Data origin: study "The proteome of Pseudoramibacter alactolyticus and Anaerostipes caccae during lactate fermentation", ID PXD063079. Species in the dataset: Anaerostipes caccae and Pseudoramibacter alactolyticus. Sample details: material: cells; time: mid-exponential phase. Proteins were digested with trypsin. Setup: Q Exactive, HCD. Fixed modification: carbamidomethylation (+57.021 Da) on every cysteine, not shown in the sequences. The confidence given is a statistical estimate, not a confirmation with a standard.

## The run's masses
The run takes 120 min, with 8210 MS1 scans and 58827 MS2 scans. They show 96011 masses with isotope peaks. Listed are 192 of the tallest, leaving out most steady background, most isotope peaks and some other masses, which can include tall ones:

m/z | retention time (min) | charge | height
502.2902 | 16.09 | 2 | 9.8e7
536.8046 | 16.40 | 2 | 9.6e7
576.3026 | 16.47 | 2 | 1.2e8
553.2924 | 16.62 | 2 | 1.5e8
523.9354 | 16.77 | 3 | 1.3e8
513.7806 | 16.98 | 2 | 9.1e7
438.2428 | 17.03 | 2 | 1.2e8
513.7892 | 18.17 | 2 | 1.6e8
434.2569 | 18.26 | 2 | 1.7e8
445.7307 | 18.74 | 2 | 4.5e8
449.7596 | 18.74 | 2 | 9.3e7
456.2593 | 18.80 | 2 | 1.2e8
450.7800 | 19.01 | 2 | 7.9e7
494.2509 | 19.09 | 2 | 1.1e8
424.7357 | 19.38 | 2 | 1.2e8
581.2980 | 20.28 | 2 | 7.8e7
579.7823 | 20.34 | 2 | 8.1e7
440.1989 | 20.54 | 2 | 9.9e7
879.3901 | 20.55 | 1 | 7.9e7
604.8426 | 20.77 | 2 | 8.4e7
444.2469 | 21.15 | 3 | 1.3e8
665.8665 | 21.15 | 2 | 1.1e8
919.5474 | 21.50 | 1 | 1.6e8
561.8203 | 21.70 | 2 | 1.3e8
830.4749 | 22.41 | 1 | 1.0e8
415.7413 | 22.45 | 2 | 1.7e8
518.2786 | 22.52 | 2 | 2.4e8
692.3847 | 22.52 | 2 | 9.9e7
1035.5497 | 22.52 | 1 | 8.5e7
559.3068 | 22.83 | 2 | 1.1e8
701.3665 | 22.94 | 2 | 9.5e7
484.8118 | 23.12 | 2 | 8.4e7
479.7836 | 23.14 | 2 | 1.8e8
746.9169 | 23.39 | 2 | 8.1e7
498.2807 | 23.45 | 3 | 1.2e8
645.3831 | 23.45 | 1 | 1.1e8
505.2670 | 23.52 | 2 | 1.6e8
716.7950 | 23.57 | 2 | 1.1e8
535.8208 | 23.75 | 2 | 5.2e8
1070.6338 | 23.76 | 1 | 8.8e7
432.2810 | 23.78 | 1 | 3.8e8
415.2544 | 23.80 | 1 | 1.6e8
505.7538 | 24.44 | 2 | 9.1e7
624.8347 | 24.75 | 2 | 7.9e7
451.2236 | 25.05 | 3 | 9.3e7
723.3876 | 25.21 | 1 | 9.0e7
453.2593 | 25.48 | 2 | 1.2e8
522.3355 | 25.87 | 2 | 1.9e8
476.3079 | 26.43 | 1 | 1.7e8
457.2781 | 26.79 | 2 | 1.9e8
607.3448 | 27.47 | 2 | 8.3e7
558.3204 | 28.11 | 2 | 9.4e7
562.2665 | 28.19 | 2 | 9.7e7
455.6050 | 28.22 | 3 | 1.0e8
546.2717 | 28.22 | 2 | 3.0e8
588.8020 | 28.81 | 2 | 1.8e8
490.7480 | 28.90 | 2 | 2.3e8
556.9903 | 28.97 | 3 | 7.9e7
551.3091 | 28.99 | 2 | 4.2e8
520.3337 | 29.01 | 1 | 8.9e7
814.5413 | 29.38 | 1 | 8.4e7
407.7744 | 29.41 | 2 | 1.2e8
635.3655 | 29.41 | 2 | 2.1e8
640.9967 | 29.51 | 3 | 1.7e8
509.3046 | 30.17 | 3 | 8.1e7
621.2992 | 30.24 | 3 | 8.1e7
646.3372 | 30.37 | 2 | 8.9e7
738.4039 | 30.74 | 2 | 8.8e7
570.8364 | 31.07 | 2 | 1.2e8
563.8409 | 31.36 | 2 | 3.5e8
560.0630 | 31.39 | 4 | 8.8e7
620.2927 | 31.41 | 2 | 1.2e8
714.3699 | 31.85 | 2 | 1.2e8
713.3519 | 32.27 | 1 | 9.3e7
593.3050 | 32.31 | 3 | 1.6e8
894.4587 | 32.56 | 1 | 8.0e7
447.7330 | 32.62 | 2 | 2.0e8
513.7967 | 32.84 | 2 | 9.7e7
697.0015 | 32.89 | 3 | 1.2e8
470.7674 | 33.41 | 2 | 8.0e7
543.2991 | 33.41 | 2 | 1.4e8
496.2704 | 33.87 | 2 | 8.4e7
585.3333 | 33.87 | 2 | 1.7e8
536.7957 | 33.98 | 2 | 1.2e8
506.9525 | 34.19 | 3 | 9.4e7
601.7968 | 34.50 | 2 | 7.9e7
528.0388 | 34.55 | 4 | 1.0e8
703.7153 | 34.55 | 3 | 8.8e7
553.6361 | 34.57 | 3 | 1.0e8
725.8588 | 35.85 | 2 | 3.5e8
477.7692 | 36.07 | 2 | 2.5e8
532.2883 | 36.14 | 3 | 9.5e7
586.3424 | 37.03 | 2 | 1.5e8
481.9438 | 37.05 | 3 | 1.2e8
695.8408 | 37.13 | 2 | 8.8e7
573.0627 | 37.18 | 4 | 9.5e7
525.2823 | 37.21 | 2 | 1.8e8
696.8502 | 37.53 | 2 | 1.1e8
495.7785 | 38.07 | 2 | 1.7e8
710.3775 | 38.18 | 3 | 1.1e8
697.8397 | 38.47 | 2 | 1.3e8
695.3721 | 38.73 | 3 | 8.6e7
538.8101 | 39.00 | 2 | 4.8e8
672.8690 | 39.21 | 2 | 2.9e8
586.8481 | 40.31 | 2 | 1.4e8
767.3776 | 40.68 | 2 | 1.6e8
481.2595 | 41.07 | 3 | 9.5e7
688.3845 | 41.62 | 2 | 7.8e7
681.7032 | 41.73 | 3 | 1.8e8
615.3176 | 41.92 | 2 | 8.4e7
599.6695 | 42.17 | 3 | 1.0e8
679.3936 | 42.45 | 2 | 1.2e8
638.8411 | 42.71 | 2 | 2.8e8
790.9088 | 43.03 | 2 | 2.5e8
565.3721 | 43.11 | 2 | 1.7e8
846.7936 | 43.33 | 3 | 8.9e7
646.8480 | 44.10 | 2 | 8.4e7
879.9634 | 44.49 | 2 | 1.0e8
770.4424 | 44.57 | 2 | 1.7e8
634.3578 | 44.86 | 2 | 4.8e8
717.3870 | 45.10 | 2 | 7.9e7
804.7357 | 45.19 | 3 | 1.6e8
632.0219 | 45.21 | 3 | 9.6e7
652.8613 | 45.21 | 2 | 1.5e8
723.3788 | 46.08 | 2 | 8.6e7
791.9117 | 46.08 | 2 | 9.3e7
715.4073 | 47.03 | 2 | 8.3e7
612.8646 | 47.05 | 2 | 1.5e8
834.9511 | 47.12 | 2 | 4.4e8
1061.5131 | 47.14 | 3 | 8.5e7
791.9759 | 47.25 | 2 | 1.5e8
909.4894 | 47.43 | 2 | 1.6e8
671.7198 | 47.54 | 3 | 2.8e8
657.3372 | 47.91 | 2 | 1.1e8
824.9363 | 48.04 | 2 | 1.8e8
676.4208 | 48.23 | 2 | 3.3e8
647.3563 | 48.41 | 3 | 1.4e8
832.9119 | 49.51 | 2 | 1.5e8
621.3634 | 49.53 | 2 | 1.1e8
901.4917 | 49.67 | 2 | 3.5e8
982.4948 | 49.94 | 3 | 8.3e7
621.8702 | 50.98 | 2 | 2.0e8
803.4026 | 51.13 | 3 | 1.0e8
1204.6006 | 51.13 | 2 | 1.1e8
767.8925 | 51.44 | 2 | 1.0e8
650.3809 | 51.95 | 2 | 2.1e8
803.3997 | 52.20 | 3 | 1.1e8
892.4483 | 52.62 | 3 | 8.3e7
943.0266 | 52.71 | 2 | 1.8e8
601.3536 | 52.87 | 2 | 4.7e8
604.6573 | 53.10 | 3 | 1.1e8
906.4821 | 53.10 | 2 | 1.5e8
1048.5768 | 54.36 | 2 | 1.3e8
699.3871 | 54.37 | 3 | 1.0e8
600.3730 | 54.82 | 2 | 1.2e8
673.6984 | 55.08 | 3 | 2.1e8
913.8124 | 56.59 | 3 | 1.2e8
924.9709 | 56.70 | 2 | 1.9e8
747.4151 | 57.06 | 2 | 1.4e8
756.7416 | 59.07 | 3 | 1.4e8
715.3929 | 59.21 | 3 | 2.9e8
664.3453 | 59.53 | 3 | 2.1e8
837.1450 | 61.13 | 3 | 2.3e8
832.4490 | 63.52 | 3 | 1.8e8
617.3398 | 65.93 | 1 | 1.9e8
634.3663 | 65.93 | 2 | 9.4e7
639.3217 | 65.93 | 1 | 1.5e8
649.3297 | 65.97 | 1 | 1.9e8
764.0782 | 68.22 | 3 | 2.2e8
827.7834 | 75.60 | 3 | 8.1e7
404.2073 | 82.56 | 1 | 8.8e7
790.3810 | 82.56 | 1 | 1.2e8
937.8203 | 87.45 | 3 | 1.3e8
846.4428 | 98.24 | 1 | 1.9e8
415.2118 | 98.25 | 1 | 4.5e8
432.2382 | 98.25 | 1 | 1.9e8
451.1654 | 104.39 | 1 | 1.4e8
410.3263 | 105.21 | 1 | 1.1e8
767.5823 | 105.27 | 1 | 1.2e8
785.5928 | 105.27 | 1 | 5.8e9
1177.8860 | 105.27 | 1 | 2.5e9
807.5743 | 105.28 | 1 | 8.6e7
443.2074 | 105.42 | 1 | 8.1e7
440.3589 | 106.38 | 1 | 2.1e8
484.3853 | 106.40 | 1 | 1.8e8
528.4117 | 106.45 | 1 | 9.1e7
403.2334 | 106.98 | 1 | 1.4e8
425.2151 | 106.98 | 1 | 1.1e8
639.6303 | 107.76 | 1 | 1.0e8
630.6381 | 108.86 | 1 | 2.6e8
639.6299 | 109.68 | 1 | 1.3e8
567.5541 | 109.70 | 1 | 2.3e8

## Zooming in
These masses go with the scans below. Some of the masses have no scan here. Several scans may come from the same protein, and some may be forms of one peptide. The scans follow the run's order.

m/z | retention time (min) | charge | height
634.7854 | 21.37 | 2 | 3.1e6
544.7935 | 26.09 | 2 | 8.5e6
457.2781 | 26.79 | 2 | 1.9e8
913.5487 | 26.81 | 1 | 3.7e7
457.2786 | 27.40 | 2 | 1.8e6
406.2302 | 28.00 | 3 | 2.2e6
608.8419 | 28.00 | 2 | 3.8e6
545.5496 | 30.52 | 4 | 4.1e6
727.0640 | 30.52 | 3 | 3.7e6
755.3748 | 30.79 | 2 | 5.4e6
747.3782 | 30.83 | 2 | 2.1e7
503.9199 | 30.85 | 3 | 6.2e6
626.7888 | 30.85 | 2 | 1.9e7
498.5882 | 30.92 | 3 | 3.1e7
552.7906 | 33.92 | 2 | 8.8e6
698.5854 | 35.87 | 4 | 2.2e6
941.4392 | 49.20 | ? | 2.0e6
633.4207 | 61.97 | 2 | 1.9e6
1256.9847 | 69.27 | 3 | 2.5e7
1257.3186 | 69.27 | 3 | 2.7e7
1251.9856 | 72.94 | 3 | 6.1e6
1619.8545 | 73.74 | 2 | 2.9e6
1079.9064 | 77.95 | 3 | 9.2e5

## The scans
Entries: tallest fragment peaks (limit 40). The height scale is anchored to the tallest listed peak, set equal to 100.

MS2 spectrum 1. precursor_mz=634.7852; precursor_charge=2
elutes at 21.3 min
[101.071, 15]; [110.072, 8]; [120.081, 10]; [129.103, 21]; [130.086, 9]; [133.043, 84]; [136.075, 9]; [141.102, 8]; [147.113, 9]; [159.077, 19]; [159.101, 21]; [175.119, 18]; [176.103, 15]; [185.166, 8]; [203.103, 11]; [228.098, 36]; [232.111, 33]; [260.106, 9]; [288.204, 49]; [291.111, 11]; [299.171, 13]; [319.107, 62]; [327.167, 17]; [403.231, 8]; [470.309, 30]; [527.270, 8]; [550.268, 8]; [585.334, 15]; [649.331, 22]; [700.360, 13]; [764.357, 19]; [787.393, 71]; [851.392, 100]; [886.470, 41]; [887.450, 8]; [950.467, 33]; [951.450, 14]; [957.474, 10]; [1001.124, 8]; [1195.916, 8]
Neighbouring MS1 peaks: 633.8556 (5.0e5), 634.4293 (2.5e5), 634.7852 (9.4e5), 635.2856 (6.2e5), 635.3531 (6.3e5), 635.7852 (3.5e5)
Sequences that fit:
1. TGCVSDVM(+15.99)DLR - 0.99
Assignments: imm C(cam) = 133.04; b2+ = 159.08; y1+ = 175.12; y2+ = 288.20; a3+ = 291.11; b3+ = 319.11; y3+ = 403.23; y4+ = 550.27; y5-CH4SO+ = 585.33; y5+ = 649.33; y6-CH4SO+ = 700.36; y6+ = 764.36; y7-CH4SO+ = 787.39; y7+ = 851.39; y8-CH4SO+ = 886.47; y8+ = 950.47

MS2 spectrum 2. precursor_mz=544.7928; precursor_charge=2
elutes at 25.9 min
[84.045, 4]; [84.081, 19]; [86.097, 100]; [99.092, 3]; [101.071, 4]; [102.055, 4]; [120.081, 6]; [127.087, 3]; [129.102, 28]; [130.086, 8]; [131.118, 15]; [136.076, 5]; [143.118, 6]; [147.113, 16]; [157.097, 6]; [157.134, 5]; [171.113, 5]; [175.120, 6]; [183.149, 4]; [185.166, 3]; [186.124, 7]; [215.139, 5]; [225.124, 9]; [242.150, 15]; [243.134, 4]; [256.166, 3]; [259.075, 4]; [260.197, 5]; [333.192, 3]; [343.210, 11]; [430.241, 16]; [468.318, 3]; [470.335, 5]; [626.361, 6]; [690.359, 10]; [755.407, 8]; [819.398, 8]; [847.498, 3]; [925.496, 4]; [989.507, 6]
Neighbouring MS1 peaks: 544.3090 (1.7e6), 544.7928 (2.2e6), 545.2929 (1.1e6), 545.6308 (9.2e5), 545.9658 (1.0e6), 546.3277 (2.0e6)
Sequences that fit:
1. VGLEM(+15.99)LSPAR - 0.99
Assignments: imm E-H2O = 84.05; imm L/I = 86.10; imm E = 102.06; a2+ = 129.10; internal-GL-CO = 143.12; b2+ = 157.10; internal-GL = 171.11; y1+ = 175.12; internal-LE-CO = 215.14; internal-LE-H2O = 225.12; internal-LE = 243.13; y3+ = 343.21; y4+ = 430.24; y6-CH4SO+ = 626.36; y6+ = 690.36; y7-CH4SO+ = 755.41; y7+ = 819.40; y9+ = 989.51

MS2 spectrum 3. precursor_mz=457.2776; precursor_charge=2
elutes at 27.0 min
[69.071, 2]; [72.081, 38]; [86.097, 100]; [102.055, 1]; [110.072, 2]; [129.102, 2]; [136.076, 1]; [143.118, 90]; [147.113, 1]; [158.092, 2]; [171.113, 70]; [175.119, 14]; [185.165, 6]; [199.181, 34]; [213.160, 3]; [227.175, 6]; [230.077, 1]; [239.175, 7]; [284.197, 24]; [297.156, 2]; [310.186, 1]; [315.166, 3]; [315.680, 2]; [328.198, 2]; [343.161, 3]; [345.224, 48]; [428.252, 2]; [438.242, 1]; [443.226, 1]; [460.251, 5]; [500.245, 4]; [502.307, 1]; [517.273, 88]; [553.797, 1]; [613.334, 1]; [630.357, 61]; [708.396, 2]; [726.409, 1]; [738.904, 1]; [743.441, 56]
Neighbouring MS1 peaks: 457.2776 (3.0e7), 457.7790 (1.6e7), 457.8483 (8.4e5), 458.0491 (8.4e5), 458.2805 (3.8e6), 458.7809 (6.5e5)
Sequences that fit:
1. AVLIGDGIR - 0.99
Assignments: imm V = 72.08; imm L/I = 86.10; a2+ = 143.12; y1-NH3+ = 158.09; b2+ = 171.11; y1+ = 175.12; internal-VL-CO = 185.17; internal-LI-CO = 199.18; internal-VL = 213.16; internal-LI = 227.18; internal-GDG = 230.08; b3+ = 284.20; y6++ = 315.68; y3-NH3+ = 328.20; internal-IGDG = 343.16; y3+ = 345.22; y4-NH3+ = 443.23; y4+ = 460.25; y5-NH3+ = 500.25; y5+ = 517.27; y6-NH3+ = 613.33; y6+ = 630.36; y7-NH3+ = 726.41; y7+ = 743.44

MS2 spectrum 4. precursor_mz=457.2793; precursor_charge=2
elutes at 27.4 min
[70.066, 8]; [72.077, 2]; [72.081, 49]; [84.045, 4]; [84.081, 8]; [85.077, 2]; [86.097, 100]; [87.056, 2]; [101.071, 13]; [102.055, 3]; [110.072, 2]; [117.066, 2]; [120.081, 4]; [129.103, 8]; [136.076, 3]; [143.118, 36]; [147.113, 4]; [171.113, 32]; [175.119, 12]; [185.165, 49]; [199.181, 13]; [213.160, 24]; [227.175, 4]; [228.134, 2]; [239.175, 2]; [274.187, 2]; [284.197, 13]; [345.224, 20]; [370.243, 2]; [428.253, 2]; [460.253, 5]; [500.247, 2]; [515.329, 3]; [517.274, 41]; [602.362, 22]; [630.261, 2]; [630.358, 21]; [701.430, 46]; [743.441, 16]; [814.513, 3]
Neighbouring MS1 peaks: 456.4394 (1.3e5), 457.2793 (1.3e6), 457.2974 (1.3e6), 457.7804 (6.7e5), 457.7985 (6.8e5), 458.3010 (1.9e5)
The same precursor as scan 3 and at about the same time. Shared peaks include scan 3's b2+, b3+, y1+, y3+, y4+, y5+, y6+ and y7+.
Sequences that fit:
1. AVLIGDGIR - 0.99
Assignments: imm V = 72.08; imm L/I = 86.10; a2+ = 143.12; b2+ = 171.11; y1+ = 175.12; internal-LI-CO = 199.18; internal-LI = 227.18; b3+ = 284.20; y3+ = 345.22; y4+ = 460.25; y5-NH3+ = 500.25; y5+ = 517.27; y6+ = 630.36; y7+ = 743.44
Likely co-fragmented peptide: VIVSQLVR (2+, m/z 457.30): b2+ = 213.16; y2+ = 274.19; y4+ = 515.33; y5+ = 602.36; y6+ = 701.43; y7+ = 814.51

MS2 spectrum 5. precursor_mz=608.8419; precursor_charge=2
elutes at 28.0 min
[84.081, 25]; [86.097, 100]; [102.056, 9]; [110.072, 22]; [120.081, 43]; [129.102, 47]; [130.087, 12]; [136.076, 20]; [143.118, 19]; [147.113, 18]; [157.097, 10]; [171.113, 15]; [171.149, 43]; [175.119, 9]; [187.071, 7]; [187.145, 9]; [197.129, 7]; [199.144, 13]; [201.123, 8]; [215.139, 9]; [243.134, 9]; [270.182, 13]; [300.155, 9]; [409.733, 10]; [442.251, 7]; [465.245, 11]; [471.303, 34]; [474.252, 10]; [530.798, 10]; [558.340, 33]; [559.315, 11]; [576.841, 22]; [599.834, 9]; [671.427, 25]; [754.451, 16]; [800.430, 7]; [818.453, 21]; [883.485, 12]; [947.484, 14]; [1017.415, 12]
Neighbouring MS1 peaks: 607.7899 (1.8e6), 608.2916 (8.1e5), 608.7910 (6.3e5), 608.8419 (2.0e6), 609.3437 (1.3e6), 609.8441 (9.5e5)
Against scan 2, the neutral mass is about 128.10 Da heavier. Recurring here: scan 2's b2+. Moved by the same mass: scan 2's y3+ to 471.30 (y4+ here), y4+ to 558.34 (y5+ here), y6+ to 818.45 (y7+ here), y7+ to 947.48 (y8+ here).
Sequences that fit:
1. VGLEM(+15.99)LSPARK - 0.99
Assignments: imm K-NH3 = 84.08; imm L/I = 86.10; imm E = 102.06; a2+ = 129.10; y1-NH3+ = 130.09; internal-GL-CO = 143.12; y1+ = 147.11; b2+ = 157.10; internal-GL = 171.11; internal-LS = 201.12; internal-LE-CO = 215.14; internal-LE = 243.13; b3+ = 270.18; internal-GLE = 300.16; y7++ = 409.73; y8-CH4SO++ = 442.25; y8-H2O++ = 465.25; y4+ = 471.30; y8++ = 474.25; y9++ = 530.80; y5+ = 558.34; y10++ = 559.32; prec-CH4SO++ = 576.84; prec-H2O++ = 599.83; y6+ = 671.43; y7-H2O+ = 800.43; y7+ = 818.45; y8+ = 947.48

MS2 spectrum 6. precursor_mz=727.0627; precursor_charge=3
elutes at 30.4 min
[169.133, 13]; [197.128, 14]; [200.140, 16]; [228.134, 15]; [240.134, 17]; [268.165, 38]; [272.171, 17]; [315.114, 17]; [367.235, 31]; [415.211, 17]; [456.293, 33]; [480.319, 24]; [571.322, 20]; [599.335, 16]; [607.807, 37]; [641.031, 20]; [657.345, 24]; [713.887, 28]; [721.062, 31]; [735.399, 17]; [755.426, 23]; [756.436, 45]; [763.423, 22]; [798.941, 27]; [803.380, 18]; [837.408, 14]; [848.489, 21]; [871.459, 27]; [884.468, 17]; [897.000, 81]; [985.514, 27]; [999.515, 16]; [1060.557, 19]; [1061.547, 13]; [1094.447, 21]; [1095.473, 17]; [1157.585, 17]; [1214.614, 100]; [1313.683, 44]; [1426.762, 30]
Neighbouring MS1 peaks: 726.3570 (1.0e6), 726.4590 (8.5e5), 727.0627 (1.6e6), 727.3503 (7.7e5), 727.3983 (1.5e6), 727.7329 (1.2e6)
Sequences that fit:
1. EEKPVAVLVGGTQDGKDLAPR - 0.99
Assignments: internal-PV-CO = 169.13; internal-PV = 197.13; internal-PVA = 268.17; y2+ = 272.17; internal-PVAV = 367.24; y4+ = 456.29; internal-PVAVL = 480.32; y5+ = 571.32; y12++ = 607.81; y19+++ = 641.03; y13++ = 657.35; y14++ = 713.89; prec-H2O+++ = 721.06; b7-H2O+ = 735.40; y7+ = 756.44; y15++ = 763.42; y16++ = 798.94; y8+ = 871.46; y18++ = 897.00; y9+ = 999.52; y11+ = 1157.59; y12+ = 1214.61; y13+ = 1313.68; y14+ = 1426.76

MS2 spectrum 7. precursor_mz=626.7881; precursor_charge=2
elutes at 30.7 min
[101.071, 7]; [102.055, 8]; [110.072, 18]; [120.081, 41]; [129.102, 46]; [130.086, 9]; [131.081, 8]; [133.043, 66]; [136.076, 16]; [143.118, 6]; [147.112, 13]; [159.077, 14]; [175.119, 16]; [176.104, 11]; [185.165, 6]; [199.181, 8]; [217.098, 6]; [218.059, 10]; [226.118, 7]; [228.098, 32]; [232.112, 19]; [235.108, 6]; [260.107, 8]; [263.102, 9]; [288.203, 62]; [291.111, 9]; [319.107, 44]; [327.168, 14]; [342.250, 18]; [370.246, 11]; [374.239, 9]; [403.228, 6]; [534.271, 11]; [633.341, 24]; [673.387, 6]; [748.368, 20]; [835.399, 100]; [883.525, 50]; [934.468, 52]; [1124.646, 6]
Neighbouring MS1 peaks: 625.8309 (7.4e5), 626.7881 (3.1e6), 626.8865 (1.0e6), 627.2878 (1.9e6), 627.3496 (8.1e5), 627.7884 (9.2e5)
Compared with scan 1, this peptide measures about 15.99 Da lighter. Recurring here: that scan's b2+, b3+, y1+, y2+ and y3+. Moved by the same mass: scan 1's y4+ to 534.27, y5+ to 633.34, y6+ to 748.37, y7+ to 835.40, y8+ to 934.47.
Sequences that fit:
1. TGCVSDVMDLR - 0.99
Assignments: a2+ = 131.08; imm C(cam) = 133.04; b2+ = 159.08; y1+ = 175.12; internal-GC = 218.06; internal-CV-CO = 232.11; internal-CV = 260.11; y2+ = 288.20; a3+ = 291.11; b3+ = 319.11; y3+ = 403.23; y4+ = 534.27; y5+ = 633.34; y6+ = 748.37; y7+ = 835.40; y8+ = 934.47

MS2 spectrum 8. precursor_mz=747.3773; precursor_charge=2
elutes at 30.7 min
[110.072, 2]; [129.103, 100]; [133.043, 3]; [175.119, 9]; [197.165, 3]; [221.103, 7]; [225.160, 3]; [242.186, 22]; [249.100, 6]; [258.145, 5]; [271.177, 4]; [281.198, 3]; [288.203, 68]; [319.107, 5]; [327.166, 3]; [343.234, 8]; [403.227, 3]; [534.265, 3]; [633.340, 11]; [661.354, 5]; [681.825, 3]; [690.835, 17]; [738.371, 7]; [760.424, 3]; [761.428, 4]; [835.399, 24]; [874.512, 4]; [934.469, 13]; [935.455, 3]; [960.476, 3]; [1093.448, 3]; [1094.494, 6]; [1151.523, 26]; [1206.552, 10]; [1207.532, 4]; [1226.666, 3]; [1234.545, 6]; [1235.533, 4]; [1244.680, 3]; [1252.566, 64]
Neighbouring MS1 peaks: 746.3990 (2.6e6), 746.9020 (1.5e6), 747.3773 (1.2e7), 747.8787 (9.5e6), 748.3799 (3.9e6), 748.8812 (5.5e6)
Relative to scan 7, the neutral mass is about 241.18 Da heavier. The peaks in common include that scan's y1+, y2+, y3+, y5+, y7+ and y8+.
Sequences that fit:
1. LKTGCVSDVMDLR - 0.99
Assignments: imm C(cam) = 133.04; y1+ = 175.12; b2-NH3+ = 225.16; b2+ = 242.19; y2-NH3+ = 271.18; y2+ = 288.20; internal-TGC = 319.11; b3+ = 343.23; y3+ = 403.23; y5+ = 633.34; y12-H2O++ = 681.83; y12++ = 690.84; prec-H2O++ = 738.37; y7+ = 835.40; y8+ = 934.47; b9+ = 960.48; y9+ = 1094.49; y10+ = 1151.52; b11+ = 1206.55; y11-H2O+ = 1234.55; y11-NH3+ = 1235.53; y11+ = 1252.57

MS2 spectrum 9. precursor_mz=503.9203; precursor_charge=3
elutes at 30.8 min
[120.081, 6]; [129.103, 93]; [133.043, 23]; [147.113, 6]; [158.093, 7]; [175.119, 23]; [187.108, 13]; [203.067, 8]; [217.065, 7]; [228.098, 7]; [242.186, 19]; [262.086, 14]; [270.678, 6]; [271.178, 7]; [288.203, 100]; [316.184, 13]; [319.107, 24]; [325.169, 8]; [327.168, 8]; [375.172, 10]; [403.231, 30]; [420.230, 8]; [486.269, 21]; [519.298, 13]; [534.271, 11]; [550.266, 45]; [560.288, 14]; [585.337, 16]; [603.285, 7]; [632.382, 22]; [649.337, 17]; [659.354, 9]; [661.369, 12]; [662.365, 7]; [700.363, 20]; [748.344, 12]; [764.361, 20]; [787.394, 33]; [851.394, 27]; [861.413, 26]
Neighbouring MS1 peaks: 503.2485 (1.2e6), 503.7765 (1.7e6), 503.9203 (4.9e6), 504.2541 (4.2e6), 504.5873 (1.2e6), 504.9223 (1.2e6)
Against scan 8, this peptide measures about 16.00 Da heavier. Recurring here: that scan's b2+, y1+, y2+ and y3+. Shifted by that mass: scan 8's y5+ to 649.34, y7+ to 851.39.
Sequences that fit:
1. LKTGCVSDVM(+15.99)DLR - 0.98
Assignments: imm C(cam) = 133.04; y1-NH3+ = 158.09; y1+ = 175.12; internal-VS = 187.11; internal-SD = 203.07; b2+ = 242.19; y2-NH3+ = 271.18; y2+ = 288.20; internal-TGC = 319.11; y5++ = 325.17; y3+ = 403.23; y4-CH4SO+ = 486.27; y4+ = 550.27; b5+ = 560.29; y5-CH4SO+ = 585.34; y5+ = 649.34; b6+ = 659.35; y6-CH4SO+ = 700.36; y6+ = 764.36; y7-CH4SO+ = 787.39; y7+ = 851.39; b8+ = 861.41

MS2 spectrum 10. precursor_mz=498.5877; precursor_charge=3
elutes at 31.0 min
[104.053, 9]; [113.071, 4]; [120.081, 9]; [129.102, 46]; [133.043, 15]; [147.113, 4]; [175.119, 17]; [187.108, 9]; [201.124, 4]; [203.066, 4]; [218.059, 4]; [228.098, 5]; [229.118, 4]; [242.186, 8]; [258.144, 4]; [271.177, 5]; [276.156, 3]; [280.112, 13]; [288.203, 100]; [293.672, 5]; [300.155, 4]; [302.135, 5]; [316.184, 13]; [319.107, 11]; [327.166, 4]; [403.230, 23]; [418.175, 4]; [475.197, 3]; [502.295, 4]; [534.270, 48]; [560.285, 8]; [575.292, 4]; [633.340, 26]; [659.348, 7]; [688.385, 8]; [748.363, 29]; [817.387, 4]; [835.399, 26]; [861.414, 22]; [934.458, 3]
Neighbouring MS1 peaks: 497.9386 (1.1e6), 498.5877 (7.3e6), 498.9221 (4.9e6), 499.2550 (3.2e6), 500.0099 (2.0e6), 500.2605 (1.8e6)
Same neutral mass as scan 8, in a different charge state and at about the same time. Recurring here: scan 8's b2+, y1+, y2+, y3+, y5+, y7+ and y8+.
Sequences that fit:
1. LKTGCVSDVMDLR - 0.98
Assignments: imm M = 104.05; imm C(cam) = 133.04; y1+ = 175.12; internal-VS = 187.11; internal-DL-CO = 201.12; internal-SD = 203.07; internal-GC = 218.06; internal-DL = 229.12; b2+ = 242.19; y2-NH3+ = 271.18; y2+ = 288.20; internal-VSD = 302.14; internal-TGC = 319.11; y3+ = 403.23; internal-TGCV = 418.18; y4+ = 534.27; b5+ = 560.29; y5+ = 633.34; b6+ = 659.35; y6+ = 748.36; y7-H2O+ = 817.39; y7+ = 835.40; b8+ = 861.41; y8+ = 934.46

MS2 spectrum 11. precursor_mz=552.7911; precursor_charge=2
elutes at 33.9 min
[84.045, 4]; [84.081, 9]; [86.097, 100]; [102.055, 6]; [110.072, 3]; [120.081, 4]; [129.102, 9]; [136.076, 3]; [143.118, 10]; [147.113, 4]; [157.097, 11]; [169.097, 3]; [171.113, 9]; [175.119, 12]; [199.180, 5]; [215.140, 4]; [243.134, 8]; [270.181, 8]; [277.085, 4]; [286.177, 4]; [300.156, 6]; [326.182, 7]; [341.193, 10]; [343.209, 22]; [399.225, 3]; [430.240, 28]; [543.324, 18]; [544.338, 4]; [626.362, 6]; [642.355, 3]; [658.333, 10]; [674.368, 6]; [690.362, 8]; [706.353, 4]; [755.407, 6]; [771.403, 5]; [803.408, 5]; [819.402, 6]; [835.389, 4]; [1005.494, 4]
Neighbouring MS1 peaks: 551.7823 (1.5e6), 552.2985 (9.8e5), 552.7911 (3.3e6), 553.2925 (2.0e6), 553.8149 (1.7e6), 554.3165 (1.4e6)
Relative to scan 2, the neutral mass is about 16.00 Da heavier. The peaks in common include that scan's b2+, y1+, y3+ and y4+. Moved by the same mass: scan 2's y6+ to 706.35, y7+ to 835.39, y9+ to 1005.49.
Sequences that fit:
1. VGLEM(+31.99)LSPAR - 0.90
Assignments: imm E-H2O = 84.05; imm L/I = 86.10; imm E = 102.06; a2+ = 129.10; internal-GL-CO = 143.12; b2+ = 157.10; internal-PA = 169.10; internal-GL = 171.11; y1+ = 175.12; internal-LE-CO = 215.14; internal-LE = 243.13; b3+ = 270.18; internal-GLE = 300.16; y3-NH3+ = 326.18; y3+ = 343.21; b4+ = 399.23; y4+ = 430.24; y5+ = 543.32; y6+ = 706.35; y7+ = 835.39; y9+ = 1005.49

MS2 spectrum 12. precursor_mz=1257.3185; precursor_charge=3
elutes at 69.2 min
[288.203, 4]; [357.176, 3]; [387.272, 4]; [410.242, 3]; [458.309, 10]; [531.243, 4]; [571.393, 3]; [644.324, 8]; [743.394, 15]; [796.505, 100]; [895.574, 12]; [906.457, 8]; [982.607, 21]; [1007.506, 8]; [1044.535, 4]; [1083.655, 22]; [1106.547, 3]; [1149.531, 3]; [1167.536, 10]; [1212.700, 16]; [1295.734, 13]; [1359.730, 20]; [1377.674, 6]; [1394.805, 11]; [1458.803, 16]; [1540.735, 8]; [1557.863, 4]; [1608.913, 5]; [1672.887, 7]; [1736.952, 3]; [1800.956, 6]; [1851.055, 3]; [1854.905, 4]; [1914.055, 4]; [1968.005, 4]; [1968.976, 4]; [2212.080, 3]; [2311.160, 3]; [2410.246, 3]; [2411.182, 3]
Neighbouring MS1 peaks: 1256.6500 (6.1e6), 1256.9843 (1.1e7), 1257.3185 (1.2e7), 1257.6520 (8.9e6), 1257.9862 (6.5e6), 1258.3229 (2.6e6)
Sequences that fit:
1. TEDGKIVYTCPLYGGTVLQDVVM(+15.99)ETSVPQIAVLR as its M+2 isotope - 0.99
Assignments: y2+ = 288.20; internal-LQD = 357.18; y3+ = 387.27; internal-PQIA = 410.24; y4+ = 458.31; b5+ = 531.24; y5+ = 571.39; b6+ = 644.32; b7+ = 743.39; y7+ = 796.51; y8+ = 895.57; b8+ = 906.46; y9+ = 982.61; b9+ = 1007.51; y10+ = 1083.66; b10-H2O+ = 1149.53; b10+ = 1167.54; y11+ = 1212.70; y12-CH4SO+ = 1295.73; y12+ = 1359.73; b12+ = 1377.67; y13-CH4SO+ = 1394.81; y13+ = 1458.80; b13+ = 1540.74; y14+ = 1557.86; y15+ = 1672.89; y16-CH4SO+ = 1736.95; y16+ = 1800.96; b17+ = 1854.91; y17+ = 1914.06

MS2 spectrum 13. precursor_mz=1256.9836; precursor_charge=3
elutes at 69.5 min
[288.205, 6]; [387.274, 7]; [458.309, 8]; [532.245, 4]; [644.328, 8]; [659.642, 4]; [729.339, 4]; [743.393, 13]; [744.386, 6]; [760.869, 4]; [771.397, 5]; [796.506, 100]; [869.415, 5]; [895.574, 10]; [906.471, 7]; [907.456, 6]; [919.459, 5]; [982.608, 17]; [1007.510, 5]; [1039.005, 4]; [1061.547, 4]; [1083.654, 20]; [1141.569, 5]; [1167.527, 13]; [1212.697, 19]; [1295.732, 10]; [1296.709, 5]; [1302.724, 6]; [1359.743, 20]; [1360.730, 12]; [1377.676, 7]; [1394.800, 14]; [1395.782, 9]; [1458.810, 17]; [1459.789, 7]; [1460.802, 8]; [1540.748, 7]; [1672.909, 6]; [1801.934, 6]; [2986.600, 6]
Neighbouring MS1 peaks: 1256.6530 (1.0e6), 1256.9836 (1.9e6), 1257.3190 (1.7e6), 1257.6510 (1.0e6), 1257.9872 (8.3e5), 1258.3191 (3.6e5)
Sequences that fit:
1. TEDGKIVYTCPLYGGTVLQDVVM(+15.99)ETSVPQIAVLR as its M+1 isotope - 0.90
2. TEDGKIVYTCPLYGGTVLQ(+0.98)DVVM(+15.99)ETSVPQIAVLR - 0.05
A deamidated peptide is hard to tell from a heavier isotope of the unmodified one.
Assignments, taking the likeliest candidate: y2+ = 288.21; y3+ = 387.27; y4+ = 458.31; b6+ = 644.33; b7+ = 743.39; y7+ = 796.51; b16-H2O++ = 869.42; y8+ = 895.57; b8+ = 906.47; y9+ = 982.61; b9+ = 1007.51; y10+ = 1083.65; b10+ = 1167.53; y11+ = 1212.70; y12-CH4SO+ = 1295.73; y12+ = 1359.74; b12+ = 1377.68; y13-CH4SO+ = 1394.80; y13+ = 1458.81; b13+ = 1540.75; y15+ = 1672.91

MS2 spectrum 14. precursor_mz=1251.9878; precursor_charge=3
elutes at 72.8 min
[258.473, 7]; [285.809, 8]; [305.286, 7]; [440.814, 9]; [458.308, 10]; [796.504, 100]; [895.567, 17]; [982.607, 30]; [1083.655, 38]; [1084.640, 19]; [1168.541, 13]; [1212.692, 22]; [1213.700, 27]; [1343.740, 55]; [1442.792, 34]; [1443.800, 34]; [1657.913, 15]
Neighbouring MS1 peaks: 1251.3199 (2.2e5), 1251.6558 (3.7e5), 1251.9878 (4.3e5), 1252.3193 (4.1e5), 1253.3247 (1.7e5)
Sequences that fit:
1. TEDGKIVYTCPLYGGTVLQDVVMETSVPQIAVLR as its M+2 isotope - 0.60
Assignments: y4+ = 458.31; y7+ = 796.50; y8+ = 895.57; y9+ = 982.61; y10+ = 1083.66; y11+ = 1212.69; y11+ M+1 = 1213.70; y12+ = 1343.74; y13+ = 1442.79; y13+ M+1 = 1443.80

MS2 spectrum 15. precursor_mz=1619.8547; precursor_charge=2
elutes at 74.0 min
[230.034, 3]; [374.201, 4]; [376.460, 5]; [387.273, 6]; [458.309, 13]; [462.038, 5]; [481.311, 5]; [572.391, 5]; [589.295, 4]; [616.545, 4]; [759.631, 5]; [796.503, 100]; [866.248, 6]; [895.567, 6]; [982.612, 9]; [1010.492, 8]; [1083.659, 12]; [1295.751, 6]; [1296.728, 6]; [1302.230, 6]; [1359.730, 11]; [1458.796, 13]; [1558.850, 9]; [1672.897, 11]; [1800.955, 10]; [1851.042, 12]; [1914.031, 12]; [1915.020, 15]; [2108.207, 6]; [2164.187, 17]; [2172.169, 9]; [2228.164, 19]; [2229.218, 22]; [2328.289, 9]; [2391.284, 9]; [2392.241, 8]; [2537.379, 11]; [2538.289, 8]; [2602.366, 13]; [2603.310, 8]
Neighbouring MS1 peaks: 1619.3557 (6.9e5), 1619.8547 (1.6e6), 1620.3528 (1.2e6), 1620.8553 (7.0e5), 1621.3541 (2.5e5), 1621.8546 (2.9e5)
Sequences that fit:
1. IVYTCPLYGGTVLQDVVM(+15.99)ETSVPQIAVLR as its M+1 isotope - 0.85
Assignments: y3+ = 387.27; y4+ = 458.31; internal-PLYGGT = 589.30; y7+ = 796.50; y8+ = 895.57; y9+ = 982.61; b8+ = 1010.49; y10+ = 1083.66; y12+ = 1359.73; y13+ = 1458.80; y15+ = 1672.90; y16+ = 1800.96; y17+ = 1914.03; y17+ M+1 = 1915.02; y21-CH4SO+ = 2164.19; y21+ = 2228.16; y22+ = 2391.28; b24-CH4SO+ = 2603.31

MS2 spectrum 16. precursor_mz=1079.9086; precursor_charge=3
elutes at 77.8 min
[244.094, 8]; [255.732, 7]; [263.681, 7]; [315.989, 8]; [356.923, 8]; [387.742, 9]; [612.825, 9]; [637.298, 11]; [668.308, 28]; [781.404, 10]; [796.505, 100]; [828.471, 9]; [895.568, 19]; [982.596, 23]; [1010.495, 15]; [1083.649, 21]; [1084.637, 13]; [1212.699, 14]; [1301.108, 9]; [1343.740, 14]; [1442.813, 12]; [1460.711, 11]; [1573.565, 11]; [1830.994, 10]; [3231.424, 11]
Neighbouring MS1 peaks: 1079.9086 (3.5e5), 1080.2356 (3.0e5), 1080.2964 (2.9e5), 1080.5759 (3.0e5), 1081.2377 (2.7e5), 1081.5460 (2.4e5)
Sequences that fit:
1. IVYTCPLYGGTVLQDVVM(+15.99)ETSVPQIAVLR - 0.90
Assignments: internal-QD = 244.09; b5+ = 637.30; y7+ = 796.51; y8+ = 895.57; y9+ = 982.60; b8+ = 1010.50; y10+ = 1083.65; y11+ = 1212.70

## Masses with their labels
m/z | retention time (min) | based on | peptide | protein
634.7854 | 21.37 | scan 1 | TGCVSDVM(+15.99)DLR | etfA
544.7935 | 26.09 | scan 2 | VGLEM(+15.99)LSPAR | etfA
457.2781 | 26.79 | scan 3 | AVLIGDGIR | etfA
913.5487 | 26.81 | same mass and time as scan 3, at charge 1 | AVLIGDGIR | etfA
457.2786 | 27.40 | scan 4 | AVLIGDGIR | etfA
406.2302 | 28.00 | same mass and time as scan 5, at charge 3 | VGLEM(+15.99)LSPARK | etfA
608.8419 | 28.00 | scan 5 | VGLEM(+15.99)LSPARK | etfA
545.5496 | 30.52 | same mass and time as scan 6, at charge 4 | EEKPVAVLVGGTQDGKDLAPR | etfA
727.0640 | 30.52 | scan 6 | EEKPVAVLVGGTQDGKDLAPR | etfA
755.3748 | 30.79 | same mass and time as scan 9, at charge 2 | LKTGCVSDVM(+15.99)DLR | etfA
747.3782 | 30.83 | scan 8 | LKTGCVSDVMDLR | etfA
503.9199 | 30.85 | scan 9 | LKTGCVSDVM(+15.99)DLR | etfA
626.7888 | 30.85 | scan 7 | TGCVSDVMDLR | etfA
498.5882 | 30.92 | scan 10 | LKTGCVSDVMDLR | etfA
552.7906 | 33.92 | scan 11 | VGLEM(+31.99)LSPAR | etfA
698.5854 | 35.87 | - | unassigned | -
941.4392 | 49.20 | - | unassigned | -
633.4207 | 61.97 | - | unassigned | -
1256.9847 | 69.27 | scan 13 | TEDGKIVYTCPLYGGTVLQDVVM(+15.99)ETSVPQIAVLR as its M+1 isotope | etfA
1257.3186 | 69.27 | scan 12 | TEDGKIVYTCPLYGGTVLQDVVM(+15.99)ETSVPQIAVLR as its M+2 isotope | etfA
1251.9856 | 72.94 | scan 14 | TEDGKIVYTCPLYGGTVLQDVVMETSVPQIAVLR as its M+2 isotope (uncertain) | etfA, if the peptide is right
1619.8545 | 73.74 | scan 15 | IVYTCPLYGGTVLQDVVM(+15.99)ETSVPQIAVLR as its M+1 isotope | etfA
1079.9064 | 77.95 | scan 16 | IVYTCPLYGGTVLQDVVM(+15.99)ETSVPQIAVLR | etfA

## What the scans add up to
- Scans 1, 2, 3, 4, 5, 6, 7, 8, 9, 10, 11, 12, 13, 15 and 16: 8 peptides of Electron transfer flavoprotein FAD-binding domain protein (etfA, B0MCQ6, Anaerostipes caccae). These scans cover residues 33-43, 54-62, 102-122 and 127-173 of its 342 residues. Scan 14 may belong here too.